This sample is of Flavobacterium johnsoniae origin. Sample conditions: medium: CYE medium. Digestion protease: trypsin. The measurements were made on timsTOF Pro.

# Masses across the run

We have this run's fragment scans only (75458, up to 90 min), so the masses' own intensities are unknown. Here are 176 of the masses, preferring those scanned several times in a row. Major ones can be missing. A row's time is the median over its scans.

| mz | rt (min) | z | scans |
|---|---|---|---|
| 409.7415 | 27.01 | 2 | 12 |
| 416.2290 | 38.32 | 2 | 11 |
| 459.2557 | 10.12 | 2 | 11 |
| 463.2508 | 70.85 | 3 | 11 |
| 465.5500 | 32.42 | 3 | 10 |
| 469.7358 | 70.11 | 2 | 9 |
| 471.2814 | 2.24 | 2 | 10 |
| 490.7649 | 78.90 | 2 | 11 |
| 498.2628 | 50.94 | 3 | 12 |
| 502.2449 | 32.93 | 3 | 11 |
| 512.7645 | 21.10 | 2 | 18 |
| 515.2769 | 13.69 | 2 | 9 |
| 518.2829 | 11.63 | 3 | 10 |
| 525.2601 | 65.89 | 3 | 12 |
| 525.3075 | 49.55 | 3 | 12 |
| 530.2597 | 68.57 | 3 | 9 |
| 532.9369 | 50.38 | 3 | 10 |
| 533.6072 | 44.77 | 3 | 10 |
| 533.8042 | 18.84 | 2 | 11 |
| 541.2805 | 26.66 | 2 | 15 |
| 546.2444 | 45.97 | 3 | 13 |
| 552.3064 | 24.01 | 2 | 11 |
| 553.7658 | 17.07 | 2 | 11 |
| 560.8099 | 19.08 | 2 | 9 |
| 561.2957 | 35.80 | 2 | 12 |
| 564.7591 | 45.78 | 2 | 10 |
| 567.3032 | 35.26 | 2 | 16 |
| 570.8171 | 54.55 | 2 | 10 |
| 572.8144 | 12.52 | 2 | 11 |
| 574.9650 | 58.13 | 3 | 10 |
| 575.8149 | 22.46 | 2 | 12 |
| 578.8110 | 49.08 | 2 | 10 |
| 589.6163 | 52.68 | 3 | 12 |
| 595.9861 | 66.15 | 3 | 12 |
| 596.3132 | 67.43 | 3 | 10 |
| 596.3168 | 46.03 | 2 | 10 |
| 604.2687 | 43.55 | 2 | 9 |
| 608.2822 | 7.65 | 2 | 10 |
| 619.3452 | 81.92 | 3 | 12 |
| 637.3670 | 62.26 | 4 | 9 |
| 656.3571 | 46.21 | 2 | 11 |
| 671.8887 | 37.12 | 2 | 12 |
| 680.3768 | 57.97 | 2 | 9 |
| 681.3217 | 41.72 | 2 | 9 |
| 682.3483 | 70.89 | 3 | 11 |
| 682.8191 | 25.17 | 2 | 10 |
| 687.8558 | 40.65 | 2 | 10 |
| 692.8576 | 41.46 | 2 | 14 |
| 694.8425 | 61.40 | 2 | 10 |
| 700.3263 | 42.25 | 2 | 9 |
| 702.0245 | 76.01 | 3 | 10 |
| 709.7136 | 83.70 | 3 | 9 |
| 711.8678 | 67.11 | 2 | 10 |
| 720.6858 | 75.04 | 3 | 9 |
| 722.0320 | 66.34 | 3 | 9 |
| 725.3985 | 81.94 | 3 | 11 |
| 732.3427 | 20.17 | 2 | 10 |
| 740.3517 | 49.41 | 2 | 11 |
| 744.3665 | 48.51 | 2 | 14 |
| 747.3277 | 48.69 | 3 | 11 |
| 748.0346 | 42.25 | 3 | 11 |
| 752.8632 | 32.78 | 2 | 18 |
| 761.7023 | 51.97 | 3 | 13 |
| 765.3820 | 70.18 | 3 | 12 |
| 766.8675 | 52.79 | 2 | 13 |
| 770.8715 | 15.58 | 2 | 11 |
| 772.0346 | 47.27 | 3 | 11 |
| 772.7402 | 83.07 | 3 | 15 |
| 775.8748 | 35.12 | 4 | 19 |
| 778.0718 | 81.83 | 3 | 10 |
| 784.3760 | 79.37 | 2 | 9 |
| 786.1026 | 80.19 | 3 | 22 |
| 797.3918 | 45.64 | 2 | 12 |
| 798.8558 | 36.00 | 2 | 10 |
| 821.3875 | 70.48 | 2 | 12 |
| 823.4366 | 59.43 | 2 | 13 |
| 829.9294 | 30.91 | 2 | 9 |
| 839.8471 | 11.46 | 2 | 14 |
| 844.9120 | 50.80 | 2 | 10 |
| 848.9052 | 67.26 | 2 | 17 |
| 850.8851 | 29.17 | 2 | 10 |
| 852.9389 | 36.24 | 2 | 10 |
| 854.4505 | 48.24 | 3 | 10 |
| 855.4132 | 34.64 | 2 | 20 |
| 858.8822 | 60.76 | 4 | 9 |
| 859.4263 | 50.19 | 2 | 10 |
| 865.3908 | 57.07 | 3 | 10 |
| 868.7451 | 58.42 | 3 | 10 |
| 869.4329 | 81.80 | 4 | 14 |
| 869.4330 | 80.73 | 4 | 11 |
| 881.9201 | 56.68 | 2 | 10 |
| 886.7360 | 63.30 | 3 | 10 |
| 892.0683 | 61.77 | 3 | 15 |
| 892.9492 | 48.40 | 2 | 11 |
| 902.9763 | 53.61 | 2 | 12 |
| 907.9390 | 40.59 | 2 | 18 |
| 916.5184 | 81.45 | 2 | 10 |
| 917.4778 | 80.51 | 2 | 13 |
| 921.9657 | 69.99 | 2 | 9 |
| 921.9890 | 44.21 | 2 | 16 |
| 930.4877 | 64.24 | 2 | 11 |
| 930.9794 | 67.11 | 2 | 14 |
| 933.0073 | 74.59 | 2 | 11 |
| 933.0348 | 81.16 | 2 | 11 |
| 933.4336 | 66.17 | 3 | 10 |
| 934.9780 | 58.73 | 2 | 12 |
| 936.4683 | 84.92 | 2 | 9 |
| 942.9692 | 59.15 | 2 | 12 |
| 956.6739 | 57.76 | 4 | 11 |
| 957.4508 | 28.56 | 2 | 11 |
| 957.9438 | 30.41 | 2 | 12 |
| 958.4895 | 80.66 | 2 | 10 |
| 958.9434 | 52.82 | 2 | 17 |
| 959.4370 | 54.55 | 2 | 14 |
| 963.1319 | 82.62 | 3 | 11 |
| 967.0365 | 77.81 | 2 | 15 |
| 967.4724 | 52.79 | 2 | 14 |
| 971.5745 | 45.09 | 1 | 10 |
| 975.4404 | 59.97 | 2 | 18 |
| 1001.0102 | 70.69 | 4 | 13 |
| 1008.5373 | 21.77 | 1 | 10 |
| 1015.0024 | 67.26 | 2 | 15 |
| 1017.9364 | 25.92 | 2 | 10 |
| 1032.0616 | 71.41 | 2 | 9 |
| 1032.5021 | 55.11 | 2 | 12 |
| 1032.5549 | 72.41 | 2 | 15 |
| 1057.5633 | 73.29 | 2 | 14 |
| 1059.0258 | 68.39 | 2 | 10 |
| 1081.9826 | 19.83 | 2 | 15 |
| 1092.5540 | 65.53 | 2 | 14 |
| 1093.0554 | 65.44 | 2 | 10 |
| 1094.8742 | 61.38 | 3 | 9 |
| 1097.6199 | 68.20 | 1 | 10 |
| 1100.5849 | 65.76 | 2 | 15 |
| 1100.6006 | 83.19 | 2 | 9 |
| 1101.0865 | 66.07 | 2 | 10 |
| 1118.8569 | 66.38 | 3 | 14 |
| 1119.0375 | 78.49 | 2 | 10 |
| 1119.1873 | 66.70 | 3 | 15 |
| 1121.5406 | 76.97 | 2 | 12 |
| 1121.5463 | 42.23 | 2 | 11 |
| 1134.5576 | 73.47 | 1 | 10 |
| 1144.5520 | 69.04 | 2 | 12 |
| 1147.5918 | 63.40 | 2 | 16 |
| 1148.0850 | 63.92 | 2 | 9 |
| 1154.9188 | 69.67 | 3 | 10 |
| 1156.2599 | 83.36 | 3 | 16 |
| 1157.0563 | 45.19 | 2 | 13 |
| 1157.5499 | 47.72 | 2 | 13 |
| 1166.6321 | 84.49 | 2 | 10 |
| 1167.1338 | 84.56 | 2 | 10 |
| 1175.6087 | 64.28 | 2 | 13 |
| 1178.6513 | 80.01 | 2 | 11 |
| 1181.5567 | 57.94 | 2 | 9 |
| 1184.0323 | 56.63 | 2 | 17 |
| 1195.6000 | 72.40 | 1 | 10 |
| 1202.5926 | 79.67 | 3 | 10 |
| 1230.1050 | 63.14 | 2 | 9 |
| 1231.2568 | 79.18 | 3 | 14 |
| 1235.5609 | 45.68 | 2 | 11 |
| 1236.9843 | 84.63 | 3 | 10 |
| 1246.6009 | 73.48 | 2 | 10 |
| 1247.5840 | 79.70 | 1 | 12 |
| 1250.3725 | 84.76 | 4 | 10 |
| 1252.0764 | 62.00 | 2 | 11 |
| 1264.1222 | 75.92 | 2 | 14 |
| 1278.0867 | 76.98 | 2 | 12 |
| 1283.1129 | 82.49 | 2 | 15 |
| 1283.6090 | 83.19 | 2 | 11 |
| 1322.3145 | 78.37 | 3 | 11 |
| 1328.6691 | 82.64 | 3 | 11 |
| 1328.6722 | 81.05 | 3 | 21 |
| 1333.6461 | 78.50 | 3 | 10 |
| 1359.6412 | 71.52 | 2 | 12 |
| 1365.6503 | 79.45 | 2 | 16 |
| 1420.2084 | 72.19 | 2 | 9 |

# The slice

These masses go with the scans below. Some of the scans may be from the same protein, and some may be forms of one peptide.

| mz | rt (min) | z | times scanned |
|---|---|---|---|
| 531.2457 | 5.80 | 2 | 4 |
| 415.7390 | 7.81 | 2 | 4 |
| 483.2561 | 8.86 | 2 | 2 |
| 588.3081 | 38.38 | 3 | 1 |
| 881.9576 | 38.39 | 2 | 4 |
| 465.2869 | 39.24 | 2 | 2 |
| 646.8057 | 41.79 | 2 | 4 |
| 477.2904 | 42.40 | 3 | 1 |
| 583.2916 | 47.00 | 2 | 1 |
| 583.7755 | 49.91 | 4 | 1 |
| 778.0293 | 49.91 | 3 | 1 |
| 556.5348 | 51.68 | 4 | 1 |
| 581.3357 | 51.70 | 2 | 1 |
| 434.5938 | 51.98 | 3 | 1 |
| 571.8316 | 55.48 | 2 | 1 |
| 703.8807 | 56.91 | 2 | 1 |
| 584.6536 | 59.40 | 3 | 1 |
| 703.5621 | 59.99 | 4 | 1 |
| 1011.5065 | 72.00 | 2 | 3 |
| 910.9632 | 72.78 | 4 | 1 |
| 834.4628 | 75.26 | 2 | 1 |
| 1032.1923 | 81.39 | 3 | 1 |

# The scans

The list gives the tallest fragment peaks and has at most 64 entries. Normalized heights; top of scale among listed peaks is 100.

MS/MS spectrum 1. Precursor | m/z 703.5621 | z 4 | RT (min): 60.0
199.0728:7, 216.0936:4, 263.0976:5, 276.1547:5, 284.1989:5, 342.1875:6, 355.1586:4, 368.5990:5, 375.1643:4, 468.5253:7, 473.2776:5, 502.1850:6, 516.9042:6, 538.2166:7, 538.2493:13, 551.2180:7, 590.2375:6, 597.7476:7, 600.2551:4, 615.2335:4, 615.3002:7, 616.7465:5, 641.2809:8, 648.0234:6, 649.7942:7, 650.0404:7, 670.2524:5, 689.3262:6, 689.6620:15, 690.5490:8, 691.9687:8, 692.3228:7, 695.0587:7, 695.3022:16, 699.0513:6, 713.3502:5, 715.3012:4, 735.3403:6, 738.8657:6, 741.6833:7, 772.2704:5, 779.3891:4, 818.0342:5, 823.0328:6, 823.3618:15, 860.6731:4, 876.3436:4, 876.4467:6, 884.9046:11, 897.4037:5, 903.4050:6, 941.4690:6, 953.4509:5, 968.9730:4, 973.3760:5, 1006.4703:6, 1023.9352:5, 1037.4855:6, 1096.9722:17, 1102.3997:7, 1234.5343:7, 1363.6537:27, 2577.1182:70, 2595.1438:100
Best candidate: SEQSC[Carbamidomethyl]FHC[Carbamidomethyl]GLEIPKDEEINFDEK
Chance of being right: 90%
Other candidates: n/a
Marked peaks:
- 199.0728: b2-H2O
- 276.1547: y2
- 502.1850: int FHC[Carbamidomethyl]G
- 538.2493: y4
- 699.0513: prec-H2O^4+
- 738.8657: y12^2+
- 823.0328: y20^3+
- 823.3618: y20^3+ 13C
- 876.3436: b7
- 1023.9352: b17^2+
- 1363.6537: y11
- 2577.1182: y21-H2O
- 2595.1438: y21

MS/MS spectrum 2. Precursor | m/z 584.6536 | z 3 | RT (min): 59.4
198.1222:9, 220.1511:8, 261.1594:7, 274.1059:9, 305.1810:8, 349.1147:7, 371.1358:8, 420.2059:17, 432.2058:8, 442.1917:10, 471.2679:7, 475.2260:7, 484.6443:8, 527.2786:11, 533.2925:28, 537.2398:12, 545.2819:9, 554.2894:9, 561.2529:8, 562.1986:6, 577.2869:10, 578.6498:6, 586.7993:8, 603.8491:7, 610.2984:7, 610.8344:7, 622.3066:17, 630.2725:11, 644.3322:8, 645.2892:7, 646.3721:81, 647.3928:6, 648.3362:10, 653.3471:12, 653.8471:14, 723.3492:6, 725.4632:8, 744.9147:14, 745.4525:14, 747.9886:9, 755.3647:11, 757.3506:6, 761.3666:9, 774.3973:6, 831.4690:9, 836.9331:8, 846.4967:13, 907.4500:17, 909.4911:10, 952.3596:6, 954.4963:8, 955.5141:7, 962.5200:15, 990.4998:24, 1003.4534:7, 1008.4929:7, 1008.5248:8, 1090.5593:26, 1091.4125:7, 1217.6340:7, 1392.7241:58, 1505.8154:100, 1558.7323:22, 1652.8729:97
Best candidate: VFLSSKEDTVLLDSAK
Chance of being right: 99%
Other candidates: n/a
Marked peaks:
- 261.1594: int FL
- 305.1810: y3
- 420.2059: y4
- 432.2058: int SSKE
- 533.2925: y5
- 545.2819: b10-NH3^2+
- 578.6498: prec-H2O^3+
- 644.3322: y12-H2O^2+
- 646.3721: y6
- 653.3471: y12^2+
- 653.8471: y12^2+ 13C
- 745.4525: y7
- 774.3973: b7-NH3
- 846.4967: y8
- 1090.5593: y10
- 1392.7241: y13
- 1505.8154: y14
- 1652.8729: y15

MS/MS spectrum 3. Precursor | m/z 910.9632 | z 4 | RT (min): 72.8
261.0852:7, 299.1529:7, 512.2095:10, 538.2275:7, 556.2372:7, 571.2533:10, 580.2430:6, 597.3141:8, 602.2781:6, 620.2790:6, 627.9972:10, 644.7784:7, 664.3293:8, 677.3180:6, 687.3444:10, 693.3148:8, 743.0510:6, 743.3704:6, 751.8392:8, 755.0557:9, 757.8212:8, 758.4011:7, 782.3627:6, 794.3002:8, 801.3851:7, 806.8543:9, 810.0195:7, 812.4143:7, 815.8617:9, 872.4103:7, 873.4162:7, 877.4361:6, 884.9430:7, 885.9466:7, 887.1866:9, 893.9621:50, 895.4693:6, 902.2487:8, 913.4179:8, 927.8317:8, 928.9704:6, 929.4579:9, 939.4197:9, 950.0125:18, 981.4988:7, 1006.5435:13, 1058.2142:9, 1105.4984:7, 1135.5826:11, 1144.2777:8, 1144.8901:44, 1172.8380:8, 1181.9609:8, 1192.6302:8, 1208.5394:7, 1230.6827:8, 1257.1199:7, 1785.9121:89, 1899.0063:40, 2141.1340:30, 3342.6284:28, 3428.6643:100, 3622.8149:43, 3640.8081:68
Best candidate: VLSGDNDGERNTLEEILPNNTELVFNQKPEQK
Chance of being right: 60%
Other candidates: something unlisted, 40%
Marked peaks:
- 556.2372: int PNNTE
- 677.3180: b13-H2O^2+
- 806.8543: b15-NH3^2+
- 884.9430: y15-NH3^2+
- 950.0125: y16^2+
- 1006.5435: y17^2+
- 1135.5826: y19^2+
- 1230.6827: y10
- 1785.9121: y15
- 1899.0063: y16
- 2141.1340: y18
- 3428.6643: y30
- 3640.8081: prec

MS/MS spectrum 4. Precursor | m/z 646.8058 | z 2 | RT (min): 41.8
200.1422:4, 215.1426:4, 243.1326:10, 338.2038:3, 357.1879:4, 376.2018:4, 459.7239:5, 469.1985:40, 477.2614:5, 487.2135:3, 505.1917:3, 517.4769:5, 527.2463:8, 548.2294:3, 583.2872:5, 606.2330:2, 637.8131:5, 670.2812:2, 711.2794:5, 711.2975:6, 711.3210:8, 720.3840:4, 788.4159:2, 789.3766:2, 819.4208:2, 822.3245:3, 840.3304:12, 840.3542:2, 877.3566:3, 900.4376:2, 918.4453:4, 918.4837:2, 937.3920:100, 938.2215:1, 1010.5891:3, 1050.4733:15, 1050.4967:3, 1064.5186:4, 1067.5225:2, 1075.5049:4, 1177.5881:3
Best candidate: EILPEYDEER
Chance of being right: 99%
Other candidates: n/a
Marked peaks:
- 215.1426: a2
- 243.1326: b2
- 338.2038: b3-H2O
- 469.1985: y7^2+
- 505.1917: int PEYD
- 548.2294: y4
- 711.2975: y5
- 822.3245: y6-H2O
- 840.3304: y6
- 937.3920: y7
- 1050.4733: y8

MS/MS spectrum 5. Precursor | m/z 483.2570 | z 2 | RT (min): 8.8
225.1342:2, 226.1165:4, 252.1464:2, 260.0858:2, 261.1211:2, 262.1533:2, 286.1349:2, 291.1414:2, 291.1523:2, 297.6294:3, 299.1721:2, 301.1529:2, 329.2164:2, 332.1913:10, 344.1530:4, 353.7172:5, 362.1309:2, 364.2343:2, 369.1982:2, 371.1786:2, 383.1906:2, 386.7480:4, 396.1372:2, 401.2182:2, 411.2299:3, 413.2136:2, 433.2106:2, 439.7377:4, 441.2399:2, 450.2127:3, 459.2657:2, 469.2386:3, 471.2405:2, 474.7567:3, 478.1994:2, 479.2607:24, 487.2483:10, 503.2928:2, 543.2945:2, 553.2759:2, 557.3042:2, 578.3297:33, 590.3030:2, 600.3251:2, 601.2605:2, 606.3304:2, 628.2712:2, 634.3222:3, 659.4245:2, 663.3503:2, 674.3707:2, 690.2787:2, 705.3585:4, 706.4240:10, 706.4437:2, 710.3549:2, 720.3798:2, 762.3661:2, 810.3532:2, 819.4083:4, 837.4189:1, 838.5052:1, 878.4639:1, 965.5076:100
Best candidate: SGDKVFAGGK
Chance of being right: 99%
Other candidates: n/a
Marked peaks:
- 260.0858: b3
- 301.1529: int GDK
- 332.1913: y4
- 353.7172: y7^2+
- 411.2299: y8^2+
- 439.7377: y9^2+
- 469.2386: b5-H2O
- 479.2607: y5
- 487.2483: b5
- 578.3297: y6
- 634.3222: b6
- 705.3585: b7
- 706.4240: y7
- 762.3661: b8
- 819.4083: b9
- 878.4639: y9
- 965.5076: prec

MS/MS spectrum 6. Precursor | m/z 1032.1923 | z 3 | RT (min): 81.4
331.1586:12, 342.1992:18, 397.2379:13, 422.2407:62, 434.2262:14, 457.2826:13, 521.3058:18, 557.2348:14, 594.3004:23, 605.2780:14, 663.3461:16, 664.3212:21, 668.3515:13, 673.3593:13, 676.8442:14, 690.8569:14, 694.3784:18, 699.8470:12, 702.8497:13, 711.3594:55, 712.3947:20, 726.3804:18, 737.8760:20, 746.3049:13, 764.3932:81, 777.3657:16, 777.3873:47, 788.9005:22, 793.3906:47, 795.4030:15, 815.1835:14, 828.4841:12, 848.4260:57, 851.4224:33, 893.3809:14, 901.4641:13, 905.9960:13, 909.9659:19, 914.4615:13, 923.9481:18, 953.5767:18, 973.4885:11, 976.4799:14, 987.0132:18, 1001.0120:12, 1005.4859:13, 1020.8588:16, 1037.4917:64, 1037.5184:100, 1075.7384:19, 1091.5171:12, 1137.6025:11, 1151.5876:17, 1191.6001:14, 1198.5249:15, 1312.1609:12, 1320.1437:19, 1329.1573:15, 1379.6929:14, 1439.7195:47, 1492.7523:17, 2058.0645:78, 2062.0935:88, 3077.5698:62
Best candidate: VIEMEVLHSVSQSYLTQLWSNEVFQK
Chance of being right: 90%
Other candidates: n/a
Marked peaks:
- 342.1992: b3
- 422.2407: y3
- 521.3058: y4
- 676.8442: b12^2+
- 711.3594: b13-H2O^2+
- 737.8760: y12-H2O^2+
- 764.3932: y6
- 793.3906: b14-NH3^2+
- 851.4224: y7
- 1037.5184: y8
- 1137.6025: b10
- 1379.6929: y11
- 1439.7195: b13
- 1492.7523: y12
- 2058.0645: b18

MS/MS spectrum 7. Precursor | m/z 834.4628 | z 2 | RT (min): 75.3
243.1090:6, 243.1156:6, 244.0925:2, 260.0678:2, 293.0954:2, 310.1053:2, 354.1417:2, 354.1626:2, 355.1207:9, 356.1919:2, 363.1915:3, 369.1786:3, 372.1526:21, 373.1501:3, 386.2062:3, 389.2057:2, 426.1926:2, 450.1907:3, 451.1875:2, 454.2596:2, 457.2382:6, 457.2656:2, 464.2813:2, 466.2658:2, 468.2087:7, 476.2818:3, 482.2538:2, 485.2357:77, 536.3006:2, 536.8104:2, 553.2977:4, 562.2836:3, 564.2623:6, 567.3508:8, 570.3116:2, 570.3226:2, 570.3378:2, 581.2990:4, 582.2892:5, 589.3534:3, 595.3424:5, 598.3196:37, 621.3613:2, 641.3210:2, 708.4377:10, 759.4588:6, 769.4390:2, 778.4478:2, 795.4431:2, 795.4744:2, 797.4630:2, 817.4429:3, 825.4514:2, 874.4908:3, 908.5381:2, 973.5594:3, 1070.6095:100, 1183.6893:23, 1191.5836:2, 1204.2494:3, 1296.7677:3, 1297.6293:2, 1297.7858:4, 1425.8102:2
Best candidate: NQELIPVDGILISEK
Chance of being right: 99%
Other candidates: n/a
Marked peaks:
- 243.1090: b2
- 354.1417: b3-H2O
- 355.1207: b3-NH3
- 363.1915: y3
- 369.1786: int PVDG
- 372.1526: b3
- 457.2382: a4
- 468.2087: b4-NH3
- 485.2357: b4
- 570.3226: a5
- 581.2990: b5-NH3
- 589.3534: y5
- 595.3424: int PVDGIL
- 598.3196: b5
- 759.4588: y7
- 825.4514: prec-H2O^2+
- 874.4908: y8
- 973.5594: y9
- 1070.6095: y10
- 1183.6893: y11
- 1296.7677: y12
- 1425.8102: y13

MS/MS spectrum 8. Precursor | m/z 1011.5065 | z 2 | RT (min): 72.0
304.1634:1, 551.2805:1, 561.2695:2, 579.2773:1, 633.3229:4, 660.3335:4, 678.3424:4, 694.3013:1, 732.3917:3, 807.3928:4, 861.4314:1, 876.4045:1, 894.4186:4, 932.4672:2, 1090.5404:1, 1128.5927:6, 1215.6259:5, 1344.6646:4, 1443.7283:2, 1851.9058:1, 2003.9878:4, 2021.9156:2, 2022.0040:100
Best candidate: IGSSSFVESPVAEVSEIER
Chance of being right: 99%
Other candidates: n/a
Marked peaks:
- 304.1634: y2
- 551.2805: a6
- 561.2695: b6-H2O
- 579.2773: b6
- 633.3229: y5
- 660.3335: b7-H2O
- 678.3424: b7
- 732.3917: y6
- 807.3928: b8
- 861.4314: y7
- 876.4045: b9-H2O
- 894.4186: b9
- 932.4672: y8
- 1090.5404: b11
- 1128.5927: y10
- 1215.6259: y11
- 1344.6646: y12
- 1443.7283: y13
- 1851.9058: y17
- 2022.0040: prec

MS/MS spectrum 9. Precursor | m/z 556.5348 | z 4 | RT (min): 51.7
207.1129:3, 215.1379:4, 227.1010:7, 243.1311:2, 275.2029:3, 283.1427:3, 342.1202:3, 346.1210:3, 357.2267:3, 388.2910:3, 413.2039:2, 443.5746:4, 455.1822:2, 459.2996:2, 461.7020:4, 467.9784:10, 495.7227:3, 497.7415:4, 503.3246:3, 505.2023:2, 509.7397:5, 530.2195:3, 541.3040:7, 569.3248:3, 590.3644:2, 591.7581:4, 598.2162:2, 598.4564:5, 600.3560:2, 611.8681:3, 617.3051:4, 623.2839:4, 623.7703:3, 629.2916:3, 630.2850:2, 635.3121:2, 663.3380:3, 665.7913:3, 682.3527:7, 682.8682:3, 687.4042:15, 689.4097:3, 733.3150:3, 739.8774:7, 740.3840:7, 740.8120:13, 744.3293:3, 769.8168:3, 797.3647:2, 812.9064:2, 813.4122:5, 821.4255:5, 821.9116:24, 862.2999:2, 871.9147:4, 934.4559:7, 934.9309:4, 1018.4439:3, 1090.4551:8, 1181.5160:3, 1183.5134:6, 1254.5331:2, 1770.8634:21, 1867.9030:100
Against scan 4, this peptide measures about 930.51 Da heavier. Shared peaks include scan 4's b2. Shifted by that mass, divided by the ion's charge: scan 4's y6 to 1770.8634 (y14 here), y7 to 1867.9030 (y15 here), y7^2+ to 934.4559 (y15^2+ here).
Best candidate: EILPEYDEERVYPSDIKK
Chance of being right: 99%
Other candidates: n/a
Marked peaks:
- 215.1379: a2
- 227.1010: int PE
- 243.1311: b2
- 275.2029: y2
- 388.2910: y3
- 413.2039: int PSDI
- 503.3246: y4
- 530.2195: int DEER
- 629.2916: b10-NH3^2+
- 682.3527: y11^2+
- 687.4042: y6
- 739.8774: y12^2+
- 740.3840: y12^2+ 13C
- 812.9064: y13-NH3^2+
- 821.4255: y13^2+
- 934.4559: y15^2+
- 1770.8634: y14
- 1867.9030: y15

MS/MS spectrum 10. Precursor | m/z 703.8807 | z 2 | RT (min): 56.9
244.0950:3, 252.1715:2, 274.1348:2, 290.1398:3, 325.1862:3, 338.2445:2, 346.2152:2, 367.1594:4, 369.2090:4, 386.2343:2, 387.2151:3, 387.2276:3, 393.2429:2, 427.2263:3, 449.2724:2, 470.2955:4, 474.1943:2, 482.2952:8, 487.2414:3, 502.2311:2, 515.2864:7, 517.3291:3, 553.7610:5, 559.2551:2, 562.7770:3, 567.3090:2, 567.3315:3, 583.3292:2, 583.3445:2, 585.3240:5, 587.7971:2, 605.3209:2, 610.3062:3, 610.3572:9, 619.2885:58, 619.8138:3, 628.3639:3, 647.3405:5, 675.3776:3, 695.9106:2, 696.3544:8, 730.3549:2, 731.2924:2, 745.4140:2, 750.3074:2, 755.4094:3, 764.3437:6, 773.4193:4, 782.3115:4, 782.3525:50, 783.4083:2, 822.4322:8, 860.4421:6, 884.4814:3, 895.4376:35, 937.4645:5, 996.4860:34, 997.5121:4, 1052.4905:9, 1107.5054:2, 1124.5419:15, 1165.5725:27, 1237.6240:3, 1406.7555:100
Best candidate: IKIDDFQEITGK
Chance of being right: 90%
Other candidates: n/a
Marked peaks:
- 338.2445: b3-NH3
- 470.2955: b4
- 567.3090: b5-H2O
- 585.3240: b5
- 647.3405: y11^2+
- 675.3776: y6
- 822.4322: y7
- 860.4421: b7
- 937.4645: y8
- 1052.4905: y9
- 1165.5725: y10
- 1406.7555: prec

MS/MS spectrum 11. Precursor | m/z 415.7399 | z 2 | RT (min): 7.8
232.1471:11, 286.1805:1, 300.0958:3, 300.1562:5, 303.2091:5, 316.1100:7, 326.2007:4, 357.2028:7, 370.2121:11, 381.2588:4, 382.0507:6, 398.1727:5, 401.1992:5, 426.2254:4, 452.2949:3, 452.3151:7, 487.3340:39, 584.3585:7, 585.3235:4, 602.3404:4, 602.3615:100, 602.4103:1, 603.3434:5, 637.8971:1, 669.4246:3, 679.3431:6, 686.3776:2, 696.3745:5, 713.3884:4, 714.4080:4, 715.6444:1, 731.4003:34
Best candidate: VEDALKR
Chance of being right: 75%
Other candidates: something unlisted, 25%
Marked peaks:
- 300.1562: int DAL
- 303.2091: y2
- 357.2028: y6-H2O^2+
- 487.3340: y4
- 584.3585: y5-H2O
- 602.3615: y5
- 713.3884: y6-H2O
- 731.4003: y6

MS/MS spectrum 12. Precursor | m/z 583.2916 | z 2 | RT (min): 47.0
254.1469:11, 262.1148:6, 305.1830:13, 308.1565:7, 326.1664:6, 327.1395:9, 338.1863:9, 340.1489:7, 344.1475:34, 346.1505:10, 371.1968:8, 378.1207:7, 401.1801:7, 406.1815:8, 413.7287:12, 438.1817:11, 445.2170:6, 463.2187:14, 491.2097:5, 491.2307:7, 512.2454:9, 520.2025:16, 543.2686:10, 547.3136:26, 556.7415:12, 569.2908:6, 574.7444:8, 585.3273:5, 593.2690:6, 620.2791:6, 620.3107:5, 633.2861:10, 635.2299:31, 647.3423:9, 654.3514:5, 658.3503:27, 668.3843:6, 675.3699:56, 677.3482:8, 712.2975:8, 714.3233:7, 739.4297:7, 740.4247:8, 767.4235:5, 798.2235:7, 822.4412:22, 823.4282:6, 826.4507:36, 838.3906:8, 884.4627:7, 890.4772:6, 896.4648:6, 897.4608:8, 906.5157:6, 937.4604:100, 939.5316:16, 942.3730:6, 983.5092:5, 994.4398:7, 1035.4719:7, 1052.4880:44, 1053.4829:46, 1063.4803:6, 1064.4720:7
Against scan 10, the neutral mass is about 241.18 Da lighter. Recurring here: scan 10's y6, y7, y8 and y9. Moved by the same mass: that scan's b5 to 344.1475 (b3 here).
Best candidate: IDDFQEITGK
Chance of being right: 99%
Other candidates: n/a
Marked peaks:
- 305.1830: y3
- 338.1863: y6^2+
- 344.1475: b3
- 371.1968: int QEI
- 463.2187: a4
- 491.2097: b4
- 520.2025: int DFQE
- 547.3136: y5
- 658.3503: y6-NH3
- 675.3699: y6
- 822.4412: y7
- 937.4604: y8
- 1035.4719: y9-NH3
- 1052.4880: y9
- 1053.4829: y9 13C

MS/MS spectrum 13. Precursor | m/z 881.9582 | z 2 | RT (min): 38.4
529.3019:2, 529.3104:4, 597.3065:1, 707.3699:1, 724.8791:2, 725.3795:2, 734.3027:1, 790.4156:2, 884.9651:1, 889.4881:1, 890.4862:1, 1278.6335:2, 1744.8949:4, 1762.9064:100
Best candidate: LNSGISSSQVNFPEKR
Chance of being right: 90%
Other candidates: n/a
Marked peaks:
- 529.3104: y4
- 724.8791: y13^2+
- 725.3795: y13^2+ 13C
- 790.4156: y6
- 889.4881: y7
- 1278.6335: y11
- 1762.9064: prec

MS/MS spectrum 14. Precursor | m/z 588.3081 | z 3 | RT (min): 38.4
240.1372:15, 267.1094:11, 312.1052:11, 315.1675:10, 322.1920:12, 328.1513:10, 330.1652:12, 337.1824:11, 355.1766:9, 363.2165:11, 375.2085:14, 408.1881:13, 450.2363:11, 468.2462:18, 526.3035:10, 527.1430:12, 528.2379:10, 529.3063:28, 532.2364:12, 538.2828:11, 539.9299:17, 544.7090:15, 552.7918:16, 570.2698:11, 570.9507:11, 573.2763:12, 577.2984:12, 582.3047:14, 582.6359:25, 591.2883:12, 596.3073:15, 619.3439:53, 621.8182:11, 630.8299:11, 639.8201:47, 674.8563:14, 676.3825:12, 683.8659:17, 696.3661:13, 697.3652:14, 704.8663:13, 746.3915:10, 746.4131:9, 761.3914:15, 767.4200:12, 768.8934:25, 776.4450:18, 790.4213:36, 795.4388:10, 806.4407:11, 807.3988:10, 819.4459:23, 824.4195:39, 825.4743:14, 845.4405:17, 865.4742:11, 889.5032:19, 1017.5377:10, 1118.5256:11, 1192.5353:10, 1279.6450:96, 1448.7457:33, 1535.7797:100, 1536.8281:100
The same neutral mass as scan 13, in a different charge state and at about the same time. The peaks in common include that scan's y4, y6 and y7.
Best candidate: LNSGISSSQVNFPEKR
Chance of being right: 99%
Other candidates: n/a
Marked peaks:
- 315.1675: b3
- 468.2462: b5-NH3
- 529.3063: y4
- 552.7918: y9^2+
- 582.3047: prec-H2O^3+
- 582.6359: prec-NH3^3+
- 596.3073: y10^2+
- 630.8299: y11-H2O^2+
- 639.8201: y11^2+
- 676.3825: y5
- 696.3661: y12^2+
- 790.4213: y6
- 889.5032: y7
- 1017.5377: y8
- 1448.7457: y13
- 1535.7797: y14

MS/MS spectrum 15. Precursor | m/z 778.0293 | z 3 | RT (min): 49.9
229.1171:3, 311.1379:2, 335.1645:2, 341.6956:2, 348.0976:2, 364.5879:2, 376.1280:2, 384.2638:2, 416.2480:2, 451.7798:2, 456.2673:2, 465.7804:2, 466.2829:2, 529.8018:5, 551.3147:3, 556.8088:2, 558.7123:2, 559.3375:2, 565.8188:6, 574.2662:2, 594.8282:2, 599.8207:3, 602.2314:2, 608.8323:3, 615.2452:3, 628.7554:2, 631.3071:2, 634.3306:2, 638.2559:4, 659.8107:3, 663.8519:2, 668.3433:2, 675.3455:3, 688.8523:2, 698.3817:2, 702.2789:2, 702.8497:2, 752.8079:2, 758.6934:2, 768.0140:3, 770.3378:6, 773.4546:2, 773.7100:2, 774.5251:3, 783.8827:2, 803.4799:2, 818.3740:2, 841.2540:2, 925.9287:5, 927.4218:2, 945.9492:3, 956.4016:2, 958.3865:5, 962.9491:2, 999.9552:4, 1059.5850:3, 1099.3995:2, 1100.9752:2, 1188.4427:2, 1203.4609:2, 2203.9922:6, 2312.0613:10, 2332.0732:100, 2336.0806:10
Best candidate: KFDKPTIVEASC[Carbamidomethyl]GEC[Carbamidomethyl]QFGMK
Chance of being right: 90%
Other candidates: n/a
Marked peaks:
- 456.2673: b8-H2O^2+
- 529.8018: b9^2+
- 556.8088: b10-NH3^2+
- 558.7123: y9^2+
- 599.8207: b11-H2O^2+
- 602.2314: y10^2+
- 608.8323: b11^2+
- 628.7554: y11-H2O^2+
- 688.8523: b12^2+
- 702.2789: y12^2+
- 770.3378: y6
- 925.9287: b16^2+
- 956.4016: y8
- 962.9491: y17-NH3^2+
- 1099.3995: y9-NH3
- 1203.4609: y10
- 2203.9922: y19

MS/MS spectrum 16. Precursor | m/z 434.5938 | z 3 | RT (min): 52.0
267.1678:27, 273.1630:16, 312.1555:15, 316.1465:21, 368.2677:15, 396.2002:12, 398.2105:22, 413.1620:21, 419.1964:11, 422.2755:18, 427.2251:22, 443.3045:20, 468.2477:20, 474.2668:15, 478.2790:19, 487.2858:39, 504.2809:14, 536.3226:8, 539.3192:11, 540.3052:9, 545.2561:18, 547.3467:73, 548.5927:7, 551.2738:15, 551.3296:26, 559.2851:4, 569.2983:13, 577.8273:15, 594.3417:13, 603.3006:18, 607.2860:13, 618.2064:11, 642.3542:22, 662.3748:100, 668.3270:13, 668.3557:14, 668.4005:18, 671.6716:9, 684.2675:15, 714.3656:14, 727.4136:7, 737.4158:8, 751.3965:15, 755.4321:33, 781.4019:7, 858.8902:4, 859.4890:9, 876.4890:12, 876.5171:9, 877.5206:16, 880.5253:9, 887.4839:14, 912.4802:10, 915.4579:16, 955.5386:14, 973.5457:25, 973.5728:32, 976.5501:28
Best candidate: ISKPTIDISSLK
Chance of being right: 99%
Other candidates: n/a
Marked peaks:
- 478.2790: b9^2+
- 487.2858: y9^2+
- 540.3052: int PTIDI
- 547.3467: y5
- 551.3296: y10^2+
- 662.3748: y6
- 737.4158: b7-H2O
- 755.4321: b7
- 859.4890: y8-NH3
- 876.5171: y8
- 955.5386: b9
- 973.5457: y9

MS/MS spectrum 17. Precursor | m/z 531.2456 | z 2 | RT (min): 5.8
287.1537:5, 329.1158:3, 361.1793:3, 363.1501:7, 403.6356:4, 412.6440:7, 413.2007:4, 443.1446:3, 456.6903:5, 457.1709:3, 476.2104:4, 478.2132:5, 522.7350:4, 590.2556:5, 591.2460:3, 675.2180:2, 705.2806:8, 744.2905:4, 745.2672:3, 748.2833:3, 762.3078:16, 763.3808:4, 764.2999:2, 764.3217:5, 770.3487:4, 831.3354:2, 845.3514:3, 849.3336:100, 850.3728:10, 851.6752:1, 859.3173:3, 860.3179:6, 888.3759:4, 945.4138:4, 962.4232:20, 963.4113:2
Best candidate: VLSGDNDGER
Chance of being right: 99%
Other candidates: n/a
Marked peaks:
- 361.1793: y3
- 476.2104: y4
- 522.7350: prec-NH3^2+
- 590.2556: y5
- 705.2806: y6
- 744.2905: y7-H2O
- 745.2672: y7-NH3
- 762.3078: y7
- 831.3354: y8-H2O
- 849.3336: y8
- 962.4232: y9

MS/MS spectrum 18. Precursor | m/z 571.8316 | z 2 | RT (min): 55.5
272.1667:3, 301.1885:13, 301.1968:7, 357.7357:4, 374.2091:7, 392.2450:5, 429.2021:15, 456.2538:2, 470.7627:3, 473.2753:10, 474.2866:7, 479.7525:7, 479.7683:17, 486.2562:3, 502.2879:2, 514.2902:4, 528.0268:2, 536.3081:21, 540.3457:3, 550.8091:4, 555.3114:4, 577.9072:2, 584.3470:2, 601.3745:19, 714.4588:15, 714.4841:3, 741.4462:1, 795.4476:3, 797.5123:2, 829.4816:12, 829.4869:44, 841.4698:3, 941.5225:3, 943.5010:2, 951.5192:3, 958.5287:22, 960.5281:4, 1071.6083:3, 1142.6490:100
Best candidate: EALDLALIER
Chance of being right: 80%
Other candidates: something unlisted, 20%
Marked peaks:
- 301.1885: y5^2+
- 357.7357: y6^2+
- 429.2021: b4
- 584.3470: y5-NH3
- 601.3745: y5
- 714.4588: y6
- 829.4816: y7
- 1142.6490: prec

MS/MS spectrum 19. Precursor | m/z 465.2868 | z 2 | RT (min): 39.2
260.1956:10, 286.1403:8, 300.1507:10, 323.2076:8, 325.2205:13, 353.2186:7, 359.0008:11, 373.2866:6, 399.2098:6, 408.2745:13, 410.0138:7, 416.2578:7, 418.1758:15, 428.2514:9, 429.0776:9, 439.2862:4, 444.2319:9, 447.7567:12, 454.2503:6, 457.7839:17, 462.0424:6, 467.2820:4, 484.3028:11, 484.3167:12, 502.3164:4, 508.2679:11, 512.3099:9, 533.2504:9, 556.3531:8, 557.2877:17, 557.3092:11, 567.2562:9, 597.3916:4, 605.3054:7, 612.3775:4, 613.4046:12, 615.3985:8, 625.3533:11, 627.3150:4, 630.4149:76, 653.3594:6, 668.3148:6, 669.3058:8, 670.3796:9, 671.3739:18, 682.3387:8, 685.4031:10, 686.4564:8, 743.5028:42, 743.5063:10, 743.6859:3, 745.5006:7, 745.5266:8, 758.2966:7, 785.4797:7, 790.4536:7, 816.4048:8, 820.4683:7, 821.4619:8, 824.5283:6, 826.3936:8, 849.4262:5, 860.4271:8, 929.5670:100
Best candidate: ADLKEIIK
Chance of being right: 50%
Other candidates: something unlisted, 50%
Marked peaks:
- 260.1956: y2
- 300.1507: b3
- 373.2866: y3
- 428.2514: b4
- 484.3167: y4-H2O
- 502.3164: y4
- 557.2877: b5
- 630.4149: y5
- 653.3594: b6-NH3
- 670.3796: b6
- 743.5028: y6
- 929.5670: prec

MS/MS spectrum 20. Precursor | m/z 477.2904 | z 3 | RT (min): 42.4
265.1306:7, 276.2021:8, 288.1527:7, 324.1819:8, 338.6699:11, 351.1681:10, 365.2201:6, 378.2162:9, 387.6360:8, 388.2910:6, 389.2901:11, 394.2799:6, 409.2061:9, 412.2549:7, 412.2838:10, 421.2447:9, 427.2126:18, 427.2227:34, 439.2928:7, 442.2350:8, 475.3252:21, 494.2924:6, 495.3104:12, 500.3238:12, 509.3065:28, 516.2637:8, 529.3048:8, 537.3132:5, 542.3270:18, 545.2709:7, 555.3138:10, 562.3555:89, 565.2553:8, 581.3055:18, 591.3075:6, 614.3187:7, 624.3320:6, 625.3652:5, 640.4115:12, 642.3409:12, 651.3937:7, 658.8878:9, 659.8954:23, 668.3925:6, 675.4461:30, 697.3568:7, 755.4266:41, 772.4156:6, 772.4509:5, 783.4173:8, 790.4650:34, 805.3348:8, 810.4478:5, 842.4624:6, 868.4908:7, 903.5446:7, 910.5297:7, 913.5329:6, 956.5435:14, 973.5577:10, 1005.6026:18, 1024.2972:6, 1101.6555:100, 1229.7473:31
Relative to scan 16, this peptide measures about 128.09 Da heavier. The peaks in common include scan 16's b7. Shifted by that mass: that scan's y5 to 675.4461 (y6 here), y6 to 790.4650 (y7 here), y9 to 1101.6555 (y10 here).
Best candidate: ISKPTIDISSLKK
Chance of being right: 99%
Other candidates: n/a
Marked peaks:
- 288.1527: int ISS
- 378.2162: b7^2+
- 388.2910: y3
- 475.3252: y4
- 494.2924: y9-NH3^2+
- 509.3065: b5-H2O
- 542.3270: y10-H2O^2+
- 562.3555: y5
- 640.4115: b6
- 658.8878: y12^2+
- 675.4461: y6
- 755.4266: b7
- 772.4509: y7-H2O
- 790.4650: y7
- 903.5446: y8
- 1101.6555: y10
- 1229.7473: y11

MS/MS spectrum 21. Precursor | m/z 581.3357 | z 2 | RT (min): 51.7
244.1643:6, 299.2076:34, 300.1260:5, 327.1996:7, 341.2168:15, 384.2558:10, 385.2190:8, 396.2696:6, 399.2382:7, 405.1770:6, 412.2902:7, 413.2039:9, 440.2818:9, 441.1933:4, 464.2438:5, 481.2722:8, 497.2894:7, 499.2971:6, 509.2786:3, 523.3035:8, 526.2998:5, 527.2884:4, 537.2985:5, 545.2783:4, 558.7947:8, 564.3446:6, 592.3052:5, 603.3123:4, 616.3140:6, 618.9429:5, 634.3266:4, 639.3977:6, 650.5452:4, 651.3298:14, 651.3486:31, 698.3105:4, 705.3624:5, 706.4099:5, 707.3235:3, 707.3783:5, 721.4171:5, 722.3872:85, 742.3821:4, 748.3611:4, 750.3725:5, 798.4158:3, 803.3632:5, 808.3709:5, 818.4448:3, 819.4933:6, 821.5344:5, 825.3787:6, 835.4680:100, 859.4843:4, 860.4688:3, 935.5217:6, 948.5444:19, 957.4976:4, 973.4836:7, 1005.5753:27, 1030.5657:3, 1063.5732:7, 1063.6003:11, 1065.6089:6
Best candidate: VGGILANNIYK
Chance of being right: 99%
Other candidates: n/a
Marked peaks:
- 299.2076: a4
- 327.1996: b4
- 341.2168: int GGIL
- 412.2902: a5
- 440.2818: b5
- 537.2985: y4
- 634.3266: y5-NH3
- 651.3486: y5
- 705.3624: y6-NH3
- 722.3872: y6
- 818.4448: y7-NH3
- 835.4680: y7
- 948.5444: y8
- 1005.5753: y9

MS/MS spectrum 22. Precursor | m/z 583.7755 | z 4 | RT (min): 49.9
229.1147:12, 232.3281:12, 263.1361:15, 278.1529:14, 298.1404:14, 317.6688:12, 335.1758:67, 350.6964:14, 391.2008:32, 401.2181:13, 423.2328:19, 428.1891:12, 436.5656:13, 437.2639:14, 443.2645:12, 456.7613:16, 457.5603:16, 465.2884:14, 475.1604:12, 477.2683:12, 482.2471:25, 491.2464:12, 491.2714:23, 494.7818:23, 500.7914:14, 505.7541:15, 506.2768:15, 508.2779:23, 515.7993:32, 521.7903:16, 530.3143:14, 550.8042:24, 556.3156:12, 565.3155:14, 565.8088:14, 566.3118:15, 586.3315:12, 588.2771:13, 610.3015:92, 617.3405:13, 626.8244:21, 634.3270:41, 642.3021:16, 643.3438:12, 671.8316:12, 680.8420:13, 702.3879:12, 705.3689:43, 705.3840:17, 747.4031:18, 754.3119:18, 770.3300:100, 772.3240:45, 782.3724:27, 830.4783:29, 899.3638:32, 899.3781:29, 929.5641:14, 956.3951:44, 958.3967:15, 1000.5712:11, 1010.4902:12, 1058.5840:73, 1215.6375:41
Best candidate: KFDKPTIVEASC[Carbamidomethyl]GEC[Carbamidomethyl]QFGMK
Chance of being right: 99%
Other candidates: n/a
Marked peaks:
- 278.1529: y2
- 335.1758: y3
- 391.2008: b3
- 456.7613: b8-NH3^2+
- 475.1604: int GEC[Carbamidomethyl]Q
- 482.2471: y4
- 556.3156: b10-H2O^2+
- 565.3155: b10^2+
- 610.3015: y5
- 770.3300: y6
- 830.4783: b7
- 899.3781: y7
- 956.3951: y8
- 1058.5840: b9

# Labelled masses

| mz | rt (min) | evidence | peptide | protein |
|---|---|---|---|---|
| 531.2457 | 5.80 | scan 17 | VLSGDNDGER | Copper-exporting ATPase (A5FGV9) |
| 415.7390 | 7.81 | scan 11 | VEDALKR (uncertain) | Candidate beta-glycosidase Glycoside hydrolase family 3 (A5FEH0), if the peptide is right |
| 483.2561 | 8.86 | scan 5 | SGDKVFAGGK | Copper-exporting ATPase (A5FGV9) |
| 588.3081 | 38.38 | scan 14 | LNSGISSSQVNFPEKR | Copper-exporting ATPase (A5FGV9) |
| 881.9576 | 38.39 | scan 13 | LNSGISSSQVNFPEKR | Copper-exporting ATPase (A5FGV9) |
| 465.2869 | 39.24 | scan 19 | ADLKEIIK (only a guess) | Uncharacterized protein (A5FDN3), if the peptide is right |
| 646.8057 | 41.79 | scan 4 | EILPEYDEER | Uncharacterized protein (A5FGV6) |
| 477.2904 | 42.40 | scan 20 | ISKPTIDISSLKK | Uncharacterized protein (A0A1M5W4S8) |
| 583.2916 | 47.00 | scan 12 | IDDFQEITGK | Copper-exporting ATPase (A5FGV9) |
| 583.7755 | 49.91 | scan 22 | KFDKPTIVEASC[Carbamidomethyl]GEC[Carbamidomethyl]QFGMK | Glutaminyl-tRNA synthetase (A5FJ48) |
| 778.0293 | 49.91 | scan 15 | KFDKPTIVEASC[Carbamidomethyl]GEC[Carbamidomethyl]QFGMK | Glutaminyl-tRNA synthetase (A5FJ48) |
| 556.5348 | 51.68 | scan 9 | EILPEYDEERVYPSDIKK | Uncharacterized protein (A5FGV6) |
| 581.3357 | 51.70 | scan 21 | VGGILANNIYK | fcl |
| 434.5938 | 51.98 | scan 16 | ISKPTIDISSLK | Uncharacterized protein (A0A1M5W4S8) |
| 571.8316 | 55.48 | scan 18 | EALDLALIER (uncertain) | a variant or close relative of RagB/SusD domain protein (A5FCW3), if the peptide is right |
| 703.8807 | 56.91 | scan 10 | IKIDDFQEITGK | Copper-exporting ATPase (A5FGV9) |
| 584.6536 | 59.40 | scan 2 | VFLSSKEDTVLLDSAK | Uncharacterized protein (A0A1M5W4S8) |
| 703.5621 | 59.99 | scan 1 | SEQSC[Carbamidomethyl]FHC[Carbamidomethyl]GLEIPKDEEINFDEK | Copper-exporting ATPase (A5FGV9) |
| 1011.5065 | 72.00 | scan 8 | IGSSSFVESPVAEVSEIER | Copper-exporting ATPase (A5FGV9) |
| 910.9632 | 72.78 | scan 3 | VLSGDNDGERNTLEEILPNNTELVFNQKPEQK (uncertain) | Copper-exporting ATPase (A5FGV9), if the peptide is right |
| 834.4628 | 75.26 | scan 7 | NQELIPVDGILISEK | Copper-exporting ATPase (A5FGV9) |
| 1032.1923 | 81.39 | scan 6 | VIEMEVLHSVSQSYLTQLWSNEVFQK | Copper-exporting ATPase (A5FGV9) |

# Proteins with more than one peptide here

- Scans 1, 5, 6, 7, 8, 10, 12, 13, 14 and 17: 9 peptides of Copper-exporting ATPase (Fjoh_2536, A5FGV9). These scans cover residues 2-24, 109-124, 332-346, 365-374, 379-404, 553-564, 577-595 and 635-644 of its 795 residues. Scan 3 may belong here too.
- Scans 2, 16 and 20: 3 peptides of Uncharacterized protein (SAMN05444388_12331, A0A1M5W4S8). These scans cover residues 18-33 and 73-85 of its 92 residues.
- Scans 4 and 9: 2 peptides of Uncharacterized protein (Fjoh_2533, A5FGV6). These scans cover residues 94-111 of its 161 residues.